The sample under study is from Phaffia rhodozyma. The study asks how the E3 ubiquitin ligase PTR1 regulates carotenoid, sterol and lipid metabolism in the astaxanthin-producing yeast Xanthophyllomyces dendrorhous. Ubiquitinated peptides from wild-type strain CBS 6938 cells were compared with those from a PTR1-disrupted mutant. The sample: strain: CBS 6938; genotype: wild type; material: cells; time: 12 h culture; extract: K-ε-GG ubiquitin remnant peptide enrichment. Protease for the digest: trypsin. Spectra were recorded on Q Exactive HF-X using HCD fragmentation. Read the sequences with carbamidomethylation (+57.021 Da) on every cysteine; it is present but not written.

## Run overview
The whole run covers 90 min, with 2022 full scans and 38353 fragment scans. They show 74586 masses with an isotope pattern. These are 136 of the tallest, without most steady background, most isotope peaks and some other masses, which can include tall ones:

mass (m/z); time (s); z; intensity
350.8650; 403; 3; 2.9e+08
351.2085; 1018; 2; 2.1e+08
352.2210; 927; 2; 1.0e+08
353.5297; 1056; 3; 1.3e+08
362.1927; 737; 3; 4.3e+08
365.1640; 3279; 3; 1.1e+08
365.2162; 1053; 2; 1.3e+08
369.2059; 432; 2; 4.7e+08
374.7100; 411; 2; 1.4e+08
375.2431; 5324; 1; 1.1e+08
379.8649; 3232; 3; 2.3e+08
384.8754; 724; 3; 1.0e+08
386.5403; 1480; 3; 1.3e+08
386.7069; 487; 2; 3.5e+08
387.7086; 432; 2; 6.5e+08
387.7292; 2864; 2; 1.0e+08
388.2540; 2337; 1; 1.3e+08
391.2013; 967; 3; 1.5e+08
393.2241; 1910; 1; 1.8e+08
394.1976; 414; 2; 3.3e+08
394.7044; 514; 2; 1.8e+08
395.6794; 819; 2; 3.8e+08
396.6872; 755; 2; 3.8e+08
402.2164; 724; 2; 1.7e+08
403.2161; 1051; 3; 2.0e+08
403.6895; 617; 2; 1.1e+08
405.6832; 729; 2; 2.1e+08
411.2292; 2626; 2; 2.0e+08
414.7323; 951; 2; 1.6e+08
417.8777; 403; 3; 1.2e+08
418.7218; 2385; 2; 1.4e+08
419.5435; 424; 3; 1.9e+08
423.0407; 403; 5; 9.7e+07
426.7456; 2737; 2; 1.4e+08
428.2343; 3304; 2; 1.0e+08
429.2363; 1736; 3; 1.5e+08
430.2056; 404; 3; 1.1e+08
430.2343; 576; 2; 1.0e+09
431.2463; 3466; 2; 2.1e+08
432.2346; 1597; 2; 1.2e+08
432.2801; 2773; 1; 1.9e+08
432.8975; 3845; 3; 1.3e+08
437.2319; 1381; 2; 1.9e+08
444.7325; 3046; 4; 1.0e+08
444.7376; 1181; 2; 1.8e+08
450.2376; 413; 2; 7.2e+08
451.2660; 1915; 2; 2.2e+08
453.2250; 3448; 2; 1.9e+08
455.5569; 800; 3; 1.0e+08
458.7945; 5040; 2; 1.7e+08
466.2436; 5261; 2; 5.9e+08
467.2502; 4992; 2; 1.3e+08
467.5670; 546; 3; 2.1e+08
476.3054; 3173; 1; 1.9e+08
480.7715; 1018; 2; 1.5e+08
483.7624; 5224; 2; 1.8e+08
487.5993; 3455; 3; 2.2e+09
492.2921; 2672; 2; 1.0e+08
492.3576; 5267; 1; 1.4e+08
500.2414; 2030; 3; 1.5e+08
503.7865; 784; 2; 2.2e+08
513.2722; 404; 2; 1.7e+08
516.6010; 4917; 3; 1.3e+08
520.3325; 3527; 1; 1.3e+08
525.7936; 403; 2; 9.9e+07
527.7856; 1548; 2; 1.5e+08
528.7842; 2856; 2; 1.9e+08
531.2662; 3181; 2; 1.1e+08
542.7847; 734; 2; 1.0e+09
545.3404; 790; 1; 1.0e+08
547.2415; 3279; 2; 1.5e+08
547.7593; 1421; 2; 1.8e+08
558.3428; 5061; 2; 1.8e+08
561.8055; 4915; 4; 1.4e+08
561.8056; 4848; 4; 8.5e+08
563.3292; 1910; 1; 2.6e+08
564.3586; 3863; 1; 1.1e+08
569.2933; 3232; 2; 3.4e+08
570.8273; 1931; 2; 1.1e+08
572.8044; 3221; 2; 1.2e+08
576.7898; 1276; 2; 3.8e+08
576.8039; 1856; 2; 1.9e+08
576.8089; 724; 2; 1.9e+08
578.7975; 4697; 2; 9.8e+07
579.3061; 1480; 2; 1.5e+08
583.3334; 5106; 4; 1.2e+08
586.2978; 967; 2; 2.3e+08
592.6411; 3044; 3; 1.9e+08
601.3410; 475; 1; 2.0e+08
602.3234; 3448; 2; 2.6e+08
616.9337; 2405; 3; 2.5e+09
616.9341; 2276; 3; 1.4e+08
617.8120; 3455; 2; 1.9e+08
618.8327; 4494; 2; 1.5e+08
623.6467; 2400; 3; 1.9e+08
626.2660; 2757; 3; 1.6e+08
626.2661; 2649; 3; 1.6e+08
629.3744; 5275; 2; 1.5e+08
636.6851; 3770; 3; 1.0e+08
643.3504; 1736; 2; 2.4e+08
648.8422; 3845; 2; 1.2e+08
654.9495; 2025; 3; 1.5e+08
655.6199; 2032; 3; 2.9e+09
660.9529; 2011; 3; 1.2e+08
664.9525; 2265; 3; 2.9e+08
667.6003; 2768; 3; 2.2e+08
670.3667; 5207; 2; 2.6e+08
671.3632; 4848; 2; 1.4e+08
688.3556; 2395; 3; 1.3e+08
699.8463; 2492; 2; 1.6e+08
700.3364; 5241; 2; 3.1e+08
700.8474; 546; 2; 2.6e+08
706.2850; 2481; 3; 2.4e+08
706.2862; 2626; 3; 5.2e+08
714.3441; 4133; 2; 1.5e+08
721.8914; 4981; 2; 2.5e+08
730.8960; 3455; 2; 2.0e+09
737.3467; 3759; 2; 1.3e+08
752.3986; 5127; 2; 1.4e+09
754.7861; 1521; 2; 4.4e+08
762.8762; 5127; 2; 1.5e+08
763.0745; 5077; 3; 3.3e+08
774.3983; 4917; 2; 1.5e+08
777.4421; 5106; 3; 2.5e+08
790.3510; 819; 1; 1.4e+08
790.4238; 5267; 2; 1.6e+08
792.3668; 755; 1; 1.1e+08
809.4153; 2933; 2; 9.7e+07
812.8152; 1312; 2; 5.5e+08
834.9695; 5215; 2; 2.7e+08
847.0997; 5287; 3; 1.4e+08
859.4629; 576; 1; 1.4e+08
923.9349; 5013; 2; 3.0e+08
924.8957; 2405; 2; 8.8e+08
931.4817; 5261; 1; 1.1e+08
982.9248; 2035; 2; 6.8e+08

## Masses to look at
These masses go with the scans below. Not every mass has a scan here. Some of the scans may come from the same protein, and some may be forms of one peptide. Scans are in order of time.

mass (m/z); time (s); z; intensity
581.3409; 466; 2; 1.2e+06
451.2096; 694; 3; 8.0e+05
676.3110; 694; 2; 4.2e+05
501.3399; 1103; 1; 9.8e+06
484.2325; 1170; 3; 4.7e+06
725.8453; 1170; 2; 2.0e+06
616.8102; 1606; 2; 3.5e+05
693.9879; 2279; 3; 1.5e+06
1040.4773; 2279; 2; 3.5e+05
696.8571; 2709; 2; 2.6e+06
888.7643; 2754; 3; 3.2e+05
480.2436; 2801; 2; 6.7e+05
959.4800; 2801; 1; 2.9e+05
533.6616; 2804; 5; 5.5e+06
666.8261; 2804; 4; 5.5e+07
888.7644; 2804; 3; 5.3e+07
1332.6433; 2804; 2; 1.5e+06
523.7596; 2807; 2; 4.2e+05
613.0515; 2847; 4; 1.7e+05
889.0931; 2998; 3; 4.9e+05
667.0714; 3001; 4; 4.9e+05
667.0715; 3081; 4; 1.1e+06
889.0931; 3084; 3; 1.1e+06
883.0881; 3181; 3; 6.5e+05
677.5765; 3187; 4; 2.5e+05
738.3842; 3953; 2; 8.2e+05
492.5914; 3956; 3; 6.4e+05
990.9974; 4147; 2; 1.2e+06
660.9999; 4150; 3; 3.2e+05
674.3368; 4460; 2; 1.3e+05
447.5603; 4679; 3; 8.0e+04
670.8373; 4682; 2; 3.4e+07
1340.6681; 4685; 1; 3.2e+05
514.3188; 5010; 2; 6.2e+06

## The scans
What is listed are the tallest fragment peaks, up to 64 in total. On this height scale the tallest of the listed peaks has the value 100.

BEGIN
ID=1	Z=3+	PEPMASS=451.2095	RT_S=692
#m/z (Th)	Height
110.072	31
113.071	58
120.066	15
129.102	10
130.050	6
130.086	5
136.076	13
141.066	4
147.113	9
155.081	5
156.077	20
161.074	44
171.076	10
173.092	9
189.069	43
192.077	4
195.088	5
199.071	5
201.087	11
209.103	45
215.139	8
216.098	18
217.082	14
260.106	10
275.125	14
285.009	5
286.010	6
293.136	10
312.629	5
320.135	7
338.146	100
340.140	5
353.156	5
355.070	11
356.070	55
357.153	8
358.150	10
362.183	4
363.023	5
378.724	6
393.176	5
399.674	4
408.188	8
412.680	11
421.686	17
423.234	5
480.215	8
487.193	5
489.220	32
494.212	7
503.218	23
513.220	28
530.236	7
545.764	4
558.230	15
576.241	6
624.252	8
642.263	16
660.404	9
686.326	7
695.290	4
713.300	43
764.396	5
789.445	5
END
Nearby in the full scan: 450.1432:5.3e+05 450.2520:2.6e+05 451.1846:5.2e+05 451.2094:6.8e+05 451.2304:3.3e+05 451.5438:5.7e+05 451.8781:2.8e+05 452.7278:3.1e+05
ID: TNHHGHTGYINT (confidence 0.99)
Protein: G protein beta subunit-like protein (A0A0F7SLI5, Phaffia rhodozyma)
Peak annotations:
- y_1+, 120.066
- b_2+, 216.098
- b_3+, 353.156
- b_7++, 393.176
- b_8++, 421.686
- b_9++, 503.218
- y_2-NH3+, 217.082
- b_2-NH3+, 199.071
- b_8-H2O++, 412.680
- b_9-H2O++, 494.212
- Imm-H, 110.072
- Imm-Y, 136.076

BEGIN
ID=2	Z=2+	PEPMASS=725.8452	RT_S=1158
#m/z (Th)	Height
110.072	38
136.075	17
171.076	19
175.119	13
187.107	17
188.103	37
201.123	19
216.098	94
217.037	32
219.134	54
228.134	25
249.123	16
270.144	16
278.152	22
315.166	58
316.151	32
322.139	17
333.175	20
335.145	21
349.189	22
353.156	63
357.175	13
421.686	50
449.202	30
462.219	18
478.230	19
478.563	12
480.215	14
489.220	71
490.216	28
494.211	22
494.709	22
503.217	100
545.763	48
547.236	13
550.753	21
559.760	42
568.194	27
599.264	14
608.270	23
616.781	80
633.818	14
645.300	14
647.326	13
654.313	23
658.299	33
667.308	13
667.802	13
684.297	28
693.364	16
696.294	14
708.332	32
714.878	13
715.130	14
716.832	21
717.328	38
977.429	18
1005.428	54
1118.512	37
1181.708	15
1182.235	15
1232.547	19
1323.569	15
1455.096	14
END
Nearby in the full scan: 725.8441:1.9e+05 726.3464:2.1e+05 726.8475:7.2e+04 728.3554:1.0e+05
Relative to scan 1, this peptide measures about 99.07 Da heavier. Recurring here: that scan's b_2+, b_3+, b_8++ and b_9++. Shifted by that mass: that scan's y_1+ to 219.134 (y_2+ here).
ID: TNHHGHTGYINTV (confidence 0.99)
Protein: G protein beta subunit-like protein (A0A0F7SLI5, Phaffia rhodozyma)
Peak annotations:
- y_2+, 219.134
- y_3+, 333.175
- b_2+, 216.098
- b_3+, 353.156
- b_4+, 490.216
- b_5+, 547.236
- b_6+, 684.297
- b_8++, 421.686
- b_9+, 1005.428
- b_9++, 503.217
- b_10+, 1118.512
- b_10++, 559.760
- b_11+, 1232.547
- b_11++, 616.781
- b_12++, 667.308
- y_2-H2O+, 201.123
- y_3-H2O+, 315.166
- y_3-NH3+, 316.151
- b_3-H2O+, 335.145
- b_9-H2O++, 494.211
- b_9-NH3++, 494.709
- b_10-H2O++, 550.753
- b_11-NH3++, 608.270
- b_12-H2O++, 658.299
- a_2+, 188.103
- a_4+, 462.219
- a_9+, 977.429
- parent-H2O++, 716.832
- parent-NH3++, 717.328
- int(IN), 228.134
- int(TGY), 322.139
- Imm-H, 110.072
- Imm-Y, 136.075

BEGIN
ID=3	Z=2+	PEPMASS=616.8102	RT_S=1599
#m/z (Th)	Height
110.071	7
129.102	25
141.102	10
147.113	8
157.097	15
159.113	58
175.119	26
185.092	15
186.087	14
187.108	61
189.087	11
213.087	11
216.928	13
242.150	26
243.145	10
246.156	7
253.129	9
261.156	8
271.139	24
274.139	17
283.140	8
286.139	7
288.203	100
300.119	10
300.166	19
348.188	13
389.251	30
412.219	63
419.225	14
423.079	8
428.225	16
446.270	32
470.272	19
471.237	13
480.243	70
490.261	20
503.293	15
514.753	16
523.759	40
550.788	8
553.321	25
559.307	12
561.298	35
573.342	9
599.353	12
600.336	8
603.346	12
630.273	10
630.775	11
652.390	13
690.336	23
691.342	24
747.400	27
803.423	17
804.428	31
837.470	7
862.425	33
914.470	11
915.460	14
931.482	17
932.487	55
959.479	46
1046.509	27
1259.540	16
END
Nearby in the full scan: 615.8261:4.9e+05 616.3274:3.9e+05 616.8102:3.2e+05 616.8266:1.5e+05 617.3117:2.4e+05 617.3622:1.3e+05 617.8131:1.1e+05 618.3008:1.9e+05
ID: SVSPDGSLAASGGK (confidence 0.99)
Protein: G protein beta subunit-like protein (A0A0F7SLI5, Phaffia rhodozyma)
Peak annotations:
- y_1+, 147.113
- y_3+, 261.156
- y_4+, 348.188
- y_5+, 419.225
- y_6+, 490.261
- y_7+, 603.346
- y_9+, 747.400
- y_10+, 862.425
- y_11+, 959.479
- y_11++, 480.243
- y_12+, 1046.509
- y_12++, 523.759
- b_2+, 187.108
- b_3+, 274.139
- b_7+, 630.273
- y_1-H2O+, 129.102
- y_3-H2O+, 243.145
- y_11-H2O++, 471.237
- y_12-H2O++, 514.753
- a_2+, 159.113
- int(SPD), 300.119

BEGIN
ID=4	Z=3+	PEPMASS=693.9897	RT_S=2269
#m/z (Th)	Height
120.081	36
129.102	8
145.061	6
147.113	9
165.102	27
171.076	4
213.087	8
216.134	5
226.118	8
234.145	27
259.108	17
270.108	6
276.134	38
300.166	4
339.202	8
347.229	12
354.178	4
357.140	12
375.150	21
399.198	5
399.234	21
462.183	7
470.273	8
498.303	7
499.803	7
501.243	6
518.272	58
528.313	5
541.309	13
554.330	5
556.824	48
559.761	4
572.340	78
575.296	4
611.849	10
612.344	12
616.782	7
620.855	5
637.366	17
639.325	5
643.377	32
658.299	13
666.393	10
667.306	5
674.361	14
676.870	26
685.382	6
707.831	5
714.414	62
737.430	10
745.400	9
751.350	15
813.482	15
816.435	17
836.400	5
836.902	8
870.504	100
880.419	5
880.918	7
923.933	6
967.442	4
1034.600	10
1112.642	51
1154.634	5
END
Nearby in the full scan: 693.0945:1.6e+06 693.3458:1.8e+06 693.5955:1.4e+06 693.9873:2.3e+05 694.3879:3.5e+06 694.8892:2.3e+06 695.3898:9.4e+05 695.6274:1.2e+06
Against scan 2, the neutral mass is about 629.27 Da heavier. Shared peaks include scan 2's b_10++, b_11++ and b_12++.
ID: TNHHGHTGYINTVSVSPDGS (confidence 0.90)
Protein: G protein beta subunit-like protein (A0A0F7SLI5, Phaffia rhodozyma)
Peak annotations:
- y_4+, 375.150
- y_5+, 462.183
- b_10++, 559.761
- b_11++, 616.782
- b_12++, 667.306
- y_2-H2O+, 145.061
- y_4-H2O+, 357.140
- y_18-H2O++, 923.933
- b_12-H2O++, 658.299
- b_13-H2O++, 707.831
- b_14-H2O++, 751.350

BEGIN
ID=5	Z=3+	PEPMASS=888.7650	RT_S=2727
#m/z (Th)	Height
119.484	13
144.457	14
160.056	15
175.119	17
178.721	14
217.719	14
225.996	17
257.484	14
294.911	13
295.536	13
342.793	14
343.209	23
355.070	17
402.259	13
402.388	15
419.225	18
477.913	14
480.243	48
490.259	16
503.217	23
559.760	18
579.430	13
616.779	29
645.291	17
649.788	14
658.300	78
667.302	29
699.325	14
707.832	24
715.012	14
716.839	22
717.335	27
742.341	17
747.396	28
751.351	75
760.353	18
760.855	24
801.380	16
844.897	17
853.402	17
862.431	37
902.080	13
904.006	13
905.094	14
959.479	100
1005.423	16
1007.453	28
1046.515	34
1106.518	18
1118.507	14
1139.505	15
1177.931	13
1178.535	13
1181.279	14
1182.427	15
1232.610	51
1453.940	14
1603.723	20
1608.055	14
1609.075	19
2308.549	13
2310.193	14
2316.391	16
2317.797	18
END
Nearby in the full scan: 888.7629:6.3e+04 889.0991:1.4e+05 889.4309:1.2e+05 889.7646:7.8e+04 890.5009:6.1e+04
Relative to scan 4, this peptide measures about 584.33 Da heavier. Shared peaks include scan 4's b_10++, b_11++ and b_12++. Shifted by that mass: that scan's y_4+ to 959.479 (y_11+ here), y_5+ to 1046.515 (y_12+ here).
ID: TNHHGHTGYINTVSVSPDGSLAASGGK (confidence 0.90)
Protein: G protein beta subunit-like protein (A0A0F7SLI5, Phaffia rhodozyma)
Peak annotations:
- y_5+, 419.225
- y_6+, 490.259
- y_9+, 747.396
- y_10+, 862.431
- y_11+, 959.479
- y_11++, 480.243
- y_12+, 1046.515
- y_14+, 1232.610
- b_9+, 1005.423
- b_9++, 503.217
- b_10+, 1118.507
- b_10++, 559.760
- b_11++, 616.779
- b_12++, 667.302
- b_13++, 716.839
- b_14++, 760.353
- b_16++, 853.402
- b_12-H2O++, 658.300
- b_13-H2O++, 707.832
- b_14-H2O++, 751.351
- b_15-NH3++, 801.380
- b_16-NH3++, 844.897
- b_13++ M+1, 717.335
- b_14++ M+1, 760.855

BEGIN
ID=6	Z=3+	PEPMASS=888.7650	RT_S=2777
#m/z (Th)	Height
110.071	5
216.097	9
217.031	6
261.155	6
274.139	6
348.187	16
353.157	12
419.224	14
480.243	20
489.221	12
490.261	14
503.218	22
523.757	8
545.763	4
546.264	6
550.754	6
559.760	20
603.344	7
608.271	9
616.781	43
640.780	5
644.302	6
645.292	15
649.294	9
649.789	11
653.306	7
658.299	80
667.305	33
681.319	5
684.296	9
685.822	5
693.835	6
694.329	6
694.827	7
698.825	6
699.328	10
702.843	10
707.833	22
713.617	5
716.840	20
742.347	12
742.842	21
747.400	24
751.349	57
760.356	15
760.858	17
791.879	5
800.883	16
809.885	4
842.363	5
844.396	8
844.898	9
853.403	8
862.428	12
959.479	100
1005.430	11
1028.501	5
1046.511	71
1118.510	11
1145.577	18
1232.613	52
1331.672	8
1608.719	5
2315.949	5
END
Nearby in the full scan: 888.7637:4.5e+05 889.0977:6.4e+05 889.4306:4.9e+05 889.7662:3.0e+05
The same precursor as scan 5. The peaks in common include scan 5's y_5+, y_6+, y_9+, y_10+, y_11+, y_11++, y_12+ and y_14+.
ID: TNHHGHTGYINTVSVSPDGSLAASGGK (confidence 0.99)
Protein: G protein beta subunit-like protein (A0A0F7SLI5, Phaffia rhodozyma)
Peak annotations:
- y_3+, 261.155
- y_4+, 348.187
- y_5+, 419.224
- y_6+, 490.261
- y_7+, 603.344
- y_9+, 747.400
- y_10+, 862.428
- y_11+, 959.479
- y_11++, 480.243
- y_12+, 1046.511
- y_12++, 523.757
- y_13+, 1145.577
- y_14+, 1232.613
- y_15+, 1331.672
- b_2+, 216.097
- b_3+, 353.157
- b_6+, 684.296
- b_8+, 842.363
- b_9+, 1005.430
- b_9++, 503.218
- b_10+, 1118.510
- b_10++, 559.760
- b_11++, 616.781
- b_12++, 667.305
- b_13++, 716.840
- b_14++, 760.356
- b_15++, 809.885
- b_16++, 853.403
- y_12-H2O+, 1028.501
- b_10-H2O++, 550.754
- b_11-NH3++, 608.271
- b_12-H2O++, 658.299
- b_13-H2O++, 707.833
- b_14-H2O++, 751.349
- b_15-H2O++, 800.883
- b_16-H2O++, 844.396
- b_16-NH3++, 844.898
- int(SVS), 274.139
- Imm-H, 110.071
- b_14++ M+1, 760.858

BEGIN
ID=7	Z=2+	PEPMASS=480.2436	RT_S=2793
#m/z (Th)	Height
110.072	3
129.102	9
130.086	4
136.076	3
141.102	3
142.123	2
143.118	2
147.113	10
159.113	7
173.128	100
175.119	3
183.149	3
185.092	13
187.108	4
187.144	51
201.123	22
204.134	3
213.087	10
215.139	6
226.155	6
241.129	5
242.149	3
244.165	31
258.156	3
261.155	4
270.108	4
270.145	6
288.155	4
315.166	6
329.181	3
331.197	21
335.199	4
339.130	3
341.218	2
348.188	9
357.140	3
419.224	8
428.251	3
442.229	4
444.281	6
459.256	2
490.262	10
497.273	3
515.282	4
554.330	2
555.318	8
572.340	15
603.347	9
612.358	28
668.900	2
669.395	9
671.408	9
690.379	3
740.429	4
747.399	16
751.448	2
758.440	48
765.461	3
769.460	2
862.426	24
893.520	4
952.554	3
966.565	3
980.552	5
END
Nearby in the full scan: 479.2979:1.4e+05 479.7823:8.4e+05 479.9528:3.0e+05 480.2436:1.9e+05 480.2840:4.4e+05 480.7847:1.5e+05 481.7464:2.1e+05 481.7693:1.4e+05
Relative to scan 3, the neutral mass is about 273.13 Da lighter. The peaks in common include that scan's y_1+, y_3+, y_4+, y_5+, y_6+, y_7+, y_9+ and y_10+. Moved by the same mass: scan 3's b_7+ to 357.140 (b_4+ here).
ID: PDGSLAASGGK (confidence 0.99)
Protein: G protein beta subunit-like protein (A0A0F7SLI5, Phaffia rhodozyma)
Peak annotations:
- y_1+, 147.113
- y_2+, 204.134
- y_3+, 261.155
- y_4+, 348.188
- y_5+, 419.224
- y_6+, 490.262
- y_7+, 603.347
- y_8+, 690.379
- y_9+, 747.399
- y_10+, 862.426
- b_2+, 213.087
- b_3+, 270.108
- b_4+, 357.140
- y_1-H2O+, 129.102
- y_1-NH3+, 130.086
- y_2-NH3+, 187.108
- b_4-H2O+, 339.130
- a_2+, 185.092
- int(GSLA), 329.181

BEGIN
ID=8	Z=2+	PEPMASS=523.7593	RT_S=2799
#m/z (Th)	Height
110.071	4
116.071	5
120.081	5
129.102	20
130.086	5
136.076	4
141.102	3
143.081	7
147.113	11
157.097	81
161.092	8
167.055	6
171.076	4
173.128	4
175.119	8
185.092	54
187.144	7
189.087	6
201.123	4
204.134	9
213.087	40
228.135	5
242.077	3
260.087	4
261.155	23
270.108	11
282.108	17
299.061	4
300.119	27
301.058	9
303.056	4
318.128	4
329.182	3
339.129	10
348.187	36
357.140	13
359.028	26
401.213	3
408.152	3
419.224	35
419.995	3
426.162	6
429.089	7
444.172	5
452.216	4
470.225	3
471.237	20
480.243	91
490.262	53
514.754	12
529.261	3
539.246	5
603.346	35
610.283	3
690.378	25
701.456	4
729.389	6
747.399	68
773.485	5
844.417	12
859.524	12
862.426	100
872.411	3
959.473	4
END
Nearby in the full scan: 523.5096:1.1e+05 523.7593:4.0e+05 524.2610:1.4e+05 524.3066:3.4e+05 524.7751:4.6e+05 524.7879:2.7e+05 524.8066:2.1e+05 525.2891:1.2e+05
Relative to scan 7, this peptide measures about 87.03 Da heavier. Recurring here: that scan's y_3+, y_4+, y_5+, y_6+, y_7+, y_8+, y_9+ and y_10+. Shifted by that mass: that scan's b_2+ to 300.119 (b_3+ here), b_3+ to 357.140 (b_4+ here), b_4+ to 444.172 (b_5+ here).
ID: SPDGSLAASGGK (confidence 0.99)
Protein: G protein beta subunit-like protein (A0A0F7SLI5, Phaffia rhodozyma)
Peak annotations:
- y_1+, 147.113
- y_2+, 204.134
- y_3+, 261.155
- y_4+, 348.187
- y_5+, 419.224
- y_6+, 490.262
- y_7+, 603.346
- y_8+, 690.378
- y_9+, 747.399
- y_10+, 862.426
- y_11+, 959.473
- y_11++, 480.243
- b_2+, 185.092
- b_3+, 300.119
- b_4+, 357.140
- b_5+, 444.172
- y_1-H2O+, 129.102
- y_1-NH3+, 130.086
- y_5-H2O+, 401.213
- y_9-H2O+, 729.389
- y_10-H2O+, 844.417
- y_11-H2O++, 471.237
- b_3-H2O+, 282.108
- b_4-H2O+, 339.129
- b_5-H2O+, 426.162
- b_6-H2O+, 539.246
- b_7-H2O+, 610.283
- a_2+, 157.097
- parent-H2O++, 514.754
- int(AA), 143.081
- int(SL-CO), 173.128
- int(SL), 201.123
- int(PD), 213.087
- int(DGS-H2O), 242.077
- int(DGS), 260.087
- int(PDG), 270.108
- int(GSLA), 329.182
- int(PDGSL), 470.225

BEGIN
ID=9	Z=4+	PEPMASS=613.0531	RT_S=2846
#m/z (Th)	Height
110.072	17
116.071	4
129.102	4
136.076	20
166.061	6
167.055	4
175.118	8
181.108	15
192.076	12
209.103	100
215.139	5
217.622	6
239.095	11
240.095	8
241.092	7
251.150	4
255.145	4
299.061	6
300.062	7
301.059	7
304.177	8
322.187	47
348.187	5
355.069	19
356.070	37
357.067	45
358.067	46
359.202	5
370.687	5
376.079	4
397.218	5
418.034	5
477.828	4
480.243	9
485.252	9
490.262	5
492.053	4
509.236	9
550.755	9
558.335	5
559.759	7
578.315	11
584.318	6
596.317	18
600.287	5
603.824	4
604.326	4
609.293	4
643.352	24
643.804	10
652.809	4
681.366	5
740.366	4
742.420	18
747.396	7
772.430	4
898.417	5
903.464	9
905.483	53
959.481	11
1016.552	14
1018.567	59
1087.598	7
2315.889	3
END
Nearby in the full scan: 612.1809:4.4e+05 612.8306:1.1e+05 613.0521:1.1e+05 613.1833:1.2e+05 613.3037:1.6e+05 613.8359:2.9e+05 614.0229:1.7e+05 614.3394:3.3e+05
Compared with scan 5, the neutral mass is about 215.09 Da lighter. Recurring here: scan 5's y_6+, y_9+, y_11+ and y_11++. Shifted by that mass, divided by the ion's charge: scan 5's b_11++ to 509.236 (b_9++ here), b_12++ to 559.759 (b_10++ here), b_13++ to 609.293 (b_11++ here), b_14++ to 652.809 (b_12++ here).
ID: HHGHTGYINTVSVSPDGSLAASGGK (confidence 0.90)
Protein: G protein beta subunit-like protein (A0A0F7SLI5, Phaffia rhodozyma)
Peak annotations:
- y_4+, 348.187
- y_6+, 490.262
- y_9+, 747.396
- y_11+, 959.481
- y_11++, 480.243
- b_9++, 509.236
- b_10++, 559.759
- b_11++, 609.293
- b_12++, 652.809
- y_1-H2O+, 129.102
- b_10-H2O++, 550.755
- b_11-H2O++, 600.287
- b_12-H2O++, 643.804
- Imm-H, 110.072
- Imm-Y, 136.076

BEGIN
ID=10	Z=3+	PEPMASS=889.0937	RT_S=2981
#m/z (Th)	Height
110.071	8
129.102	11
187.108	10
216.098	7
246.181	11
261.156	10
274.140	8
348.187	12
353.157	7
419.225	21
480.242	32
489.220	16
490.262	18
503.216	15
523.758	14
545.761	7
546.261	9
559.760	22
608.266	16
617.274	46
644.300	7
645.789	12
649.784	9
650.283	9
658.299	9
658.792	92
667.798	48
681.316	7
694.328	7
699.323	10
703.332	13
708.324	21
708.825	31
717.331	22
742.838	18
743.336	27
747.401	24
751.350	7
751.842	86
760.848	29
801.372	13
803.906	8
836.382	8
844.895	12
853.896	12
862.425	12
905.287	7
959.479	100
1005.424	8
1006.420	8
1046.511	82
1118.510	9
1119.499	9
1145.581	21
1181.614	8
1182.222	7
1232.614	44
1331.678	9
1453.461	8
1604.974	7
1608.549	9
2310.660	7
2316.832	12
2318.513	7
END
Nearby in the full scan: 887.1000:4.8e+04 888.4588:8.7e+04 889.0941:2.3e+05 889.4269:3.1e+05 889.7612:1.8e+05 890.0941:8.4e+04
Compared with scan 5, this peptide measures about 0.99 Da heavier. The peaks in common include that scan's y_5+, y_6+, y_9+, y_10+, y_11+, y_11++, y_12+ and y_14+. Shifted by that mass, divided by the ion's charge: scan 5's b_11++ to 617.274, b_12++ to 667.798, b_13++ to 717.331, b_14++ to 760.848, b_16++ to 853.896.
ID: TNHHGHTGYIN(deam)TVSVSPDGSLAASGGK (confidence 0.98)
Protein: G protein beta subunit-like protein (A0A0F7SLI5, Phaffia rhodozyma)
Peak annotations:
- y_3+, 261.156
- y_4+, 348.187
- y_5+, 419.225
- y_6+, 490.262
- y_9+, 747.401
- y_10+, 862.425
- y_11+, 959.479
- y_11++, 480.242
- y_12+, 1046.511
- y_12++, 523.758
- y_13+, 1145.581
- y_14+, 1232.614
- y_15+, 1331.678
- b_2+, 216.098
- b_3+, 353.157
- b_9+, 1005.424
- b_9++, 503.216
- b_10+, 1118.510
- b_10++, 559.760
- b_11++, 617.274
- b_12++, 667.798
- b_13++, 717.331
- b_14++, 760.848
- b_16++, 853.896
- y_1-H2O+, 129.102
- y_2-NH3+, 187.108
- b_11-H2O++, 608.266
- b_12-H2O++, 658.792
- b_13-H2O++, 708.324
- b_13-NH3++, 708.825
- b_14-H2O++, 751.842
- b_15-H2O++, 801.372
- b_16-H2O++, 844.895
- int(SVS), 274.140
- Imm-H, 110.071
- b_9+ M+1, 1006.420

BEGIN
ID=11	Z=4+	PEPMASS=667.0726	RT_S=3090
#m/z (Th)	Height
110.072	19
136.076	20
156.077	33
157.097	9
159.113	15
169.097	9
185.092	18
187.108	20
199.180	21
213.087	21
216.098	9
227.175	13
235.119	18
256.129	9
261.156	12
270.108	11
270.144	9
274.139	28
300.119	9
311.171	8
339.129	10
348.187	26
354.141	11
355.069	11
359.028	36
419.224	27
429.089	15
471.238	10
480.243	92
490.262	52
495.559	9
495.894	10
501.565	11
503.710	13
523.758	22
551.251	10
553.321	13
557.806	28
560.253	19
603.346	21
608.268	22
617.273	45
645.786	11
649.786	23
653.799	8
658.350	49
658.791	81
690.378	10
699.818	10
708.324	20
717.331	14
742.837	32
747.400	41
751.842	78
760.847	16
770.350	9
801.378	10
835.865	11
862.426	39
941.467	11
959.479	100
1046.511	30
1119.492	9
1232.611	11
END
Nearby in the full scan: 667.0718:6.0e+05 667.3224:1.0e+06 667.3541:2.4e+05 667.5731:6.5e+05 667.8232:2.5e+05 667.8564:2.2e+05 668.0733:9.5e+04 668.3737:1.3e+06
The same neutral mass as scan 10, in a different charge state, but 2 min later. A modification may sit on another residue here, which would move the fragments between the two sites. Shared peaks include scan 10's y_6+, y_9+, y_10+, y_11+, y_11++, y_12+, y_12++ and y_14+.
ID: TN(deam)HHGHTGYINTVSVSPDGSLAASGGK (confidence 0.90)
Protein: G protein beta subunit-like protein (A0A0F7SLI5, Phaffia rhodozyma)
Peak annotations:
- y_3+, 261.156
- y_4+, 348.187
- y_5+, 419.224
- y_6+, 490.262
- y_7+, 603.346
- y_8+, 690.378
- y_9+, 747.400
- y_10+, 862.426
- y_11+, 959.479
- y_11++, 480.243
- y_12+, 1046.511
- y_12++, 523.758
- y_14+, 1232.611
- b_3+, 354.141
- b_9++, 503.710
- b_10+, 1119.492
- b_10++, 560.253
- b_11++, 617.273
- b_13++, 717.331
- b_14++, 760.847
- y_2-NH3+, 187.108
- y_11-H2O+, 941.467
- y_11-H2O++, 471.238
- b_10-H2O++, 551.251
- b_11-H2O++, 608.268
- b_12-H2O++, 658.791
- b_13-H2O++, 708.324
- b_14-H2O++, 751.842
- b_15-H2O++, 801.378
- int(SP-CO), 157.097
- int(SP), 185.092
- int(PD), 213.087
- int(NT), 216.098
- int(SVS-H2O), 256.129
- int(PDG), 270.108
- int(SVS), 274.139
- int(SPD), 300.119
- Imm-H, 110.072
- Imm-Y, 136.076

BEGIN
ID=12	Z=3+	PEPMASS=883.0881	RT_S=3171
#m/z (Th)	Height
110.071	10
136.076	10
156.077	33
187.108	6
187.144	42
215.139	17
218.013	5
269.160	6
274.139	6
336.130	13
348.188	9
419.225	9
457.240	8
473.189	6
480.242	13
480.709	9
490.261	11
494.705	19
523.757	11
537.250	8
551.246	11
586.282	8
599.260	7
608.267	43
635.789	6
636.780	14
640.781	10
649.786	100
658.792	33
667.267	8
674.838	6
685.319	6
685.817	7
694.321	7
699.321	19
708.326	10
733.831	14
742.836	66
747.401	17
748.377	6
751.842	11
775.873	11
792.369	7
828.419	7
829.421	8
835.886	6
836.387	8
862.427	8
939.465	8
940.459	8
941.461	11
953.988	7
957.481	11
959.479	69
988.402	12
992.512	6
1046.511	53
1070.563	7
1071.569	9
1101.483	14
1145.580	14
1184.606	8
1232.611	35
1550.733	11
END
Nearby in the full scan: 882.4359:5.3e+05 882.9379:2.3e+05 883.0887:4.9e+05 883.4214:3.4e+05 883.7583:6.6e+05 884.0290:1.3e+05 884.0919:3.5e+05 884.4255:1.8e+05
Relative to scan 5, the neutral mass is about 17.03 Da lighter. The peaks in common include scan 5's y_5+, y_6+, y_9+, y_10+, y_11+, y_11++, y_12+ and y_14+. Moved by the same mass, divided by the ion's charge: that scan's b_9+ to 988.402, b_9++ to 494.705, b_10+ to 1101.483, b_10++ to 551.246, b_11++ to 608.267.
ID: TN(-nh3)HHGHTGYINTVSVSPDGSLAASGGK (confidence 0.70)
Protein: G protein beta subunit-like protein (A0A0F7SLI5, Phaffia rhodozyma), if the peptide is right
Peak annotations:
- y_4+, 348.188
- y_5+, 419.225
- y_6+, 490.261
- y_9+, 747.401
- y_10+, 862.427
- y_11+, 959.479
- y_11++, 480.242
- y_12+, 1046.511
- y_12++, 523.757
- y_13+, 1145.580
- y_14+, 1232.611
- b_3+, 336.130
- b_4+, 473.189
- b_6+, 667.267
- b_9+, 988.402
- b_9++, 494.705
- b_10+, 1101.483
- b_10++, 551.246
- b_11++, 608.267
- b_12++, 658.792
- b_13++, 708.326
- b_14++, 751.842
- y_2-NH3+, 187.108
- y_11-H2O+, 941.461
- b_11-H2O++, 599.260
- b_12-H2O++, 649.786
- b_13-H2O++, 699.321
- b_14-H2O++, 742.836
- b_15-H2O++, 792.369
- b_16-H2O++, 835.886
- int(SVS), 274.139
- Imm-H, 110.071
- Imm-Y, 136.076
- b_16-H2O++ M+1, 836.387

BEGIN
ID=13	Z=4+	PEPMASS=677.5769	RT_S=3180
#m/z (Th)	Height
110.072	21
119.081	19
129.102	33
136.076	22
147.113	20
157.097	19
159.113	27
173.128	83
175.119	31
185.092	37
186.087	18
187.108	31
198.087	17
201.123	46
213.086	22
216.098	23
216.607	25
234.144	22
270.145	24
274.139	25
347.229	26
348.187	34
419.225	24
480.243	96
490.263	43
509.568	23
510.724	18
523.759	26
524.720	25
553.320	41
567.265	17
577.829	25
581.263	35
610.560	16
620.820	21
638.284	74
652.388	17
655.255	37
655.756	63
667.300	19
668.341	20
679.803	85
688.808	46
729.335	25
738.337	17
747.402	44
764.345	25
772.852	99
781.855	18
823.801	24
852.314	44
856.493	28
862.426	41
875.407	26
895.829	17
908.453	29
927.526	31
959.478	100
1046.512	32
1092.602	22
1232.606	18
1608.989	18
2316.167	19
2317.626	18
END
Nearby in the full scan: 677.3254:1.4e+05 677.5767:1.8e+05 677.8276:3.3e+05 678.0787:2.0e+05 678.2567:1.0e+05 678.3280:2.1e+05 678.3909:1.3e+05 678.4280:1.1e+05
ID: no peptide assigned

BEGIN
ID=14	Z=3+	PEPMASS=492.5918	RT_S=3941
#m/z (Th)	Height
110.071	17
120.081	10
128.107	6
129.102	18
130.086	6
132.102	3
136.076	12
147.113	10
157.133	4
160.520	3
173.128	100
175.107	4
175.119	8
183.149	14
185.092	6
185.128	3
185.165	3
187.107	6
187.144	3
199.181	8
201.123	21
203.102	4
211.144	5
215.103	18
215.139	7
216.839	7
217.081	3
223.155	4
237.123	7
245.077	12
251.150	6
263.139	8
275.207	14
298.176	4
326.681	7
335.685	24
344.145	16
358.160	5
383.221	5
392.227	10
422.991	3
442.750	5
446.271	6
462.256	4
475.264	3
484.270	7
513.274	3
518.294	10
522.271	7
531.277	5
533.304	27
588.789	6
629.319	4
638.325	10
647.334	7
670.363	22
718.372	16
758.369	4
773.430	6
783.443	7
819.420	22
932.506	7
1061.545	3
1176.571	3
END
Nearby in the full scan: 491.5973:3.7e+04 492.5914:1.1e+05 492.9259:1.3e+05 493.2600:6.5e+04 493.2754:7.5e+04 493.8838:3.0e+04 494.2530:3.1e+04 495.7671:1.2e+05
ID: SIVDELTAEGADKK (confidence 0.99)
Protein: G protein beta subunit-like protein (A0A0F7SLI5, Phaffia rhodozyma)
Peak annotations:
- y_1+, 147.113
- y_2+, 275.207
- y_5+, 518.294
- y_6+, 647.334
- y_7+, 718.372
- y_8+, 819.420
- y_9+, 932.506
- y_10+, 1061.545
- y_10++, 531.277
- y_11+, 1176.571
- y_11++, 588.789
- y_12++, 638.325
- b_2+, 201.123
- y_1-H2O+, 129.102
- y_1-NH3+, 130.086
- y_3-NH3++, 187.107
- y_6-H2O+, 629.319
- y_10-H2O++, 522.271
- a_2+, 173.128
- int(LT-CO), 187.144
- int(VD), 215.103
- int(LT), 215.139
- int(DE-CO), 217.081
- int(DE), 245.077
- int(VDE), 344.145
- int(DEL), 358.160

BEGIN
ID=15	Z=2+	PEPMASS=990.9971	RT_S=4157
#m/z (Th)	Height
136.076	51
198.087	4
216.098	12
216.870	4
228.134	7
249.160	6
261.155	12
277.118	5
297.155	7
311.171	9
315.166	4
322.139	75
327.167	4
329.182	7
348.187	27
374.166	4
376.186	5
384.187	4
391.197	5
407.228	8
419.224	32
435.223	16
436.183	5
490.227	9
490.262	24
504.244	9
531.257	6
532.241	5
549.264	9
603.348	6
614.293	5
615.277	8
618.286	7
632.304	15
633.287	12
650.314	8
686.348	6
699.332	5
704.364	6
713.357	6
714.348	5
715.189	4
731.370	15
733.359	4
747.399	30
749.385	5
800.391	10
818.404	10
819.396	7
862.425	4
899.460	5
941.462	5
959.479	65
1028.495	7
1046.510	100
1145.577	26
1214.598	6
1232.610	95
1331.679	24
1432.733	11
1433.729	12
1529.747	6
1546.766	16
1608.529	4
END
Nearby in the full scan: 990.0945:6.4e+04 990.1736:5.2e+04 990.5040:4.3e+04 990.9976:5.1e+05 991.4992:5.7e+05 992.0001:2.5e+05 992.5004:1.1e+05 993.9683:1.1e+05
Against scan 9, the neutral mass is about 468.20 Da lighter. The peaks in common include that scan's y_4+, y_6+, y_9+ and y_11+.
ID: TGYINTVSVSPDGSLAASGGK (confidence 0.99)
Protein: G protein beta subunit-like protein (A0A0F7SLI5, Phaffia rhodozyma)
Peak annotations:
- y_3+, 261.155
- y_4+, 348.187
- y_5+, 419.224
- y_6+, 490.262
- y_7+, 603.348
- y_9+, 747.399
- y_10+, 862.425
- y_11+, 959.479
- y_12+, 1046.510
- y_13+, 1145.577
- y_14+, 1232.610
- y_15+, 1331.679
- y_16+, 1432.733
- y_17+, 1546.766
- b_3+, 322.139
- b_4+, 435.223
- b_5+, 549.264
- b_6+, 650.314
- b_7+, 749.385
- y_11-H2O+, 941.462
- y_12-H2O+, 1028.495
- y_14-H2O+, 1214.598
- y_17-NH3+, 1529.747
- b_5-H2O+, 531.257
- b_5-NH3+, 532.241
- b_6-H2O+, 632.304
- b_6-NH3+, 633.287
- b_7-H2O+, 731.370
- b_8-H2O+, 818.404
- a_4+, 407.228
- int(NT-H2O), 198.087
- int(NT), 216.098
- int(IN), 228.134
- int(NTV-H2O), 297.155
- int(INT-H2O), 311.171
- int(NTV), 315.166
- int(INT), 329.182
- int(YIN), 391.197
- Imm-Y, 136.076
- y_16+ M+1, 1433.729

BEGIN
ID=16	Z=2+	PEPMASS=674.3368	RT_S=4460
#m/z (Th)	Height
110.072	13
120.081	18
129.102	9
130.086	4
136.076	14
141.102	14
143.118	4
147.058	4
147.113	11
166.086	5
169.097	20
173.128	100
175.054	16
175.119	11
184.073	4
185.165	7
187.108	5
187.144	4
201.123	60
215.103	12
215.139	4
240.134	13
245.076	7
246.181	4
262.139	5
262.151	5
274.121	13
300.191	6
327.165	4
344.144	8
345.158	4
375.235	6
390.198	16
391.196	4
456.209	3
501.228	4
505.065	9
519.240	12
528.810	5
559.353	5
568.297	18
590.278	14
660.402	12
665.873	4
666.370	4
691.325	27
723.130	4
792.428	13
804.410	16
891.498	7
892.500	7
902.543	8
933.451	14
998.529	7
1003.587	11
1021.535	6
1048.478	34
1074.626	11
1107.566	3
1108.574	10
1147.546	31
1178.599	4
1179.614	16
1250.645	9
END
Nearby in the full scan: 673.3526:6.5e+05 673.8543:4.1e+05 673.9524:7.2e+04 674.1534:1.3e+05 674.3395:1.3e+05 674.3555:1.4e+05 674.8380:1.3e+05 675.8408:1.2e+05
Against scan 14, the neutral mass is about 128.09 Da lighter. The peaks in common include that scan's b_2+ and y_1+. Shifted by that mass: scan 14's y_5+ to 390.198 (y_4+ here), y_6+ to 519.240 (y_5+ here), y_7+ to 590.278 (y_6+ here), y_8+ to 691.325 (y_7+ here), y_9+ to 804.410 (y_8+ here).
ID: SIVDELTAEGADK (confidence 0.99)
Protein: G protein beta subunit-like protein (A0A0F7SLI5, Phaffia rhodozyma)
Peak annotations:
- y_1+, 147.113
- y_2+, 262.139
- y_4+, 390.198
- y_5+, 519.240
- y_6+, 590.278
- y_7+, 691.325
- y_8+, 804.410
- y_9+, 933.451
- y_10+, 1048.478
- y_11+, 1147.546
- b_2+, 201.123
- b_3+, 300.191
- y_1-H2O+, 129.102
- y_1-NH3+, 130.086
- y_5-H2O+, 501.228
- a_2+, 173.128
- int(VD-CO), 187.108
- int(LT-CO), 187.144
- int(VD), 215.103
- int(LT), 215.139
- int(DE), 245.076
- int(VDE), 344.144

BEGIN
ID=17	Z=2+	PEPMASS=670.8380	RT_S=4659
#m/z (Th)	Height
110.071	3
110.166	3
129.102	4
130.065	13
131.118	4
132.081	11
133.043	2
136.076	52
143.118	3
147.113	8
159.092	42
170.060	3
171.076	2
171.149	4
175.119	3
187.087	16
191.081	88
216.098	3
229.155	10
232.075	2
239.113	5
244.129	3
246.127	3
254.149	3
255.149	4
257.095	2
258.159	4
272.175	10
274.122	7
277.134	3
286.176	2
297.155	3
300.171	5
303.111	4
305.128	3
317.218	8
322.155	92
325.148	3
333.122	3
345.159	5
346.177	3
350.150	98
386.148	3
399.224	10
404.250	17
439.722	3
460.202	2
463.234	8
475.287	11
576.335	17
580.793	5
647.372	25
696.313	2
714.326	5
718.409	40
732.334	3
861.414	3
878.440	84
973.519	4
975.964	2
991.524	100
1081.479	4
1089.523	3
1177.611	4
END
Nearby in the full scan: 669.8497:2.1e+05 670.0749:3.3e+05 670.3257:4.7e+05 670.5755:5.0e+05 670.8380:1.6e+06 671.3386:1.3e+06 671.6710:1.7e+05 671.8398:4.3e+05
ID: YWLCAATASGIK (confidence 0.99)
Protein: G protein beta subunit-like protein (A0A0F7SLI5, Phaffia rhodozyma)
Peak annotations:
- y_1+, 147.113
- y_3+, 317.218
- y_4+, 404.250
- y_5+, 475.287
- y_6+, 576.335
- y_7+, 647.372
- y_8+, 718.409
- y_9+, 878.440
- y_9++, 439.722
- y_10+, 991.524
- y_11+, 1177.611
- b_2+, 350.150
- b_3+, 463.234
- b_10+, 1081.479
- y_1-H2O+, 129.102
- y_9-NH3+, 861.414
- y_10-H2O+, 973.519
- y_11-NH3++, 580.793
- a_2+, 322.155
- int(ASG), 216.098
- int(CA), 232.075
- int(AAT), 244.129
- int(LC-CO), 246.127
- int(WL-CO), 272.175
- int(LC), 274.122
- int(WL), 300.171
- int(CAA), 303.111
- int(LCA), 345.159
- int(WLC), 460.202
- Imm-C(cam), 133.043
- Imm-Y, 136.076
- Imm-W, 159.092

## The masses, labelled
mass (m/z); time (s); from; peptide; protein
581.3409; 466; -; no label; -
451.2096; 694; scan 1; TNHHGHTGYINT; G protein beta subunit-like protein (A0A0F7SLI5)
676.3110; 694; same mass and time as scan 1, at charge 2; TNHHGHTGYINT; G protein beta subunit-like protein (A0A0F7SLI5)
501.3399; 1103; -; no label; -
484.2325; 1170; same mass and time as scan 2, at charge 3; TNHHGHTGYINTV; G protein beta subunit-like protein (A0A0F7SLI5)
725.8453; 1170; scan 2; TNHHGHTGYINTV; G protein beta subunit-like protein (A0A0F7SLI5)
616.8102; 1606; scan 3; SVSPDGSLAASGGK; G protein beta subunit-like protein (A0A0F7SLI5)
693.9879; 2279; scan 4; TNHHGHTGYINTVSVSPDGS; G protein beta subunit-like protein (A0A0F7SLI5)
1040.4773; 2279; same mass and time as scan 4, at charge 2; TNHHGHTGYINTVSVSPDGS; G protein beta subunit-like protein (A0A0F7SLI5)
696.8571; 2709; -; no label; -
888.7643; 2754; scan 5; TNHHGHTGYINTVSVSPDGSLAASGGK; G protein beta subunit-like protein (A0A0F7SLI5)
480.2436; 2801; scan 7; PDGSLAASGGK; G protein beta subunit-like protein (A0A0F7SLI5)
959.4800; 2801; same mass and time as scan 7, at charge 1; PDGSLAASGGK; G protein beta subunit-like protein (A0A0F7SLI5)
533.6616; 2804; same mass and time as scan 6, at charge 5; TNHHGHTGYINTVSVSPDGSLAASGGK; G protein beta subunit-like protein (A0A0F7SLI5)
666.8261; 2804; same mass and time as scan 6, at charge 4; TNHHGHTGYINTVSVSPDGSLAASGGK; G protein beta subunit-like protein (A0A0F7SLI5)
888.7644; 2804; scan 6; TNHHGHTGYINTVSVSPDGSLAASGGK; G protein beta subunit-like protein (A0A0F7SLI5)
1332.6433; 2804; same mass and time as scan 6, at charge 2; TNHHGHTGYINTVSVSPDGSLAASGGK; G protein beta subunit-like protein (A0A0F7SLI5)
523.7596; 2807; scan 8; SPDGSLAASGGK; G protein beta subunit-like protein (A0A0F7SLI5)
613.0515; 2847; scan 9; HHGHTGYINTVSVSPDGSLAASGGK; G protein beta subunit-like protein (A0A0F7SLI5)
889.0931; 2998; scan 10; TNHHGHTGYIN(deam)TVSVSPDGSLAASGGK; G protein beta subunit-like protein (A0A0F7SLI5)
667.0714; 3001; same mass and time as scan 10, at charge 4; TNHHGHTGYIN(deam)TVSVSPDGSLAASGGK; G protein beta subunit-like protein (A0A0F7SLI5)
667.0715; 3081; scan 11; TN(deam)HHGHTGYINTVSVSPDGSLAASGGK; G protein beta subunit-like protein (A0A0F7SLI5)
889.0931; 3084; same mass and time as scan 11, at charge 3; TN(deam)HHGHTGYINTVSVSPDGSLAASGGK; G protein beta subunit-like protein (A0A0F7SLI5)
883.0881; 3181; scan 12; TN(-nh3)HHGHTGYINTVSVSPDGSLAASGGK (uncertain); G protein beta subunit-like protein (A0A0F7SLI5), if the peptide is right
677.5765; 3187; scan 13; no label; -
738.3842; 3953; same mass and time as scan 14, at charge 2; SIVDELTAEGADKK; G protein beta subunit-like protein (A0A0F7SLI5)
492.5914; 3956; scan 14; SIVDELTAEGADKK; G protein beta subunit-like protein (A0A0F7SLI5)
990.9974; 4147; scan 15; TGYINTVSVSPDGSLAASGGK; G protein beta subunit-like protein (A0A0F7SLI5)
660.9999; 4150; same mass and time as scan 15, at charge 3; TGYINTVSVSPDGSLAASGGK; G protein beta subunit-like protein (A0A0F7SLI5)
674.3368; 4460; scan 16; SIVDELTAEGADK; G protein beta subunit-like protein (A0A0F7SLI5)
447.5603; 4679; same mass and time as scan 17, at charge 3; YWLCAATASGIK; G protein beta subunit-like protein (A0A0F7SLI5)
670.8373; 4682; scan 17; YWLCAATASGIK; G protein beta subunit-like protein (A0A0F7SLI5)
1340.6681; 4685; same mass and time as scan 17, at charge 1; YWLCAATASGIK; G protein beta subunit-like protein (A0A0F7SLI5)
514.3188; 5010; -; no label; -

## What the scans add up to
- Scans 1, 2, 3, 4, 5, 6, 7, 8, 9, 10, 11, 14, 15, 16 and 17: 12 peptides of G protein beta subunit-like protein (A0A0F7SLI5, Phaffia rhodozyma). These scans cover residues 215-241, 275-286 and 294-307 of its 337 residues. Scan 12 may belong here too.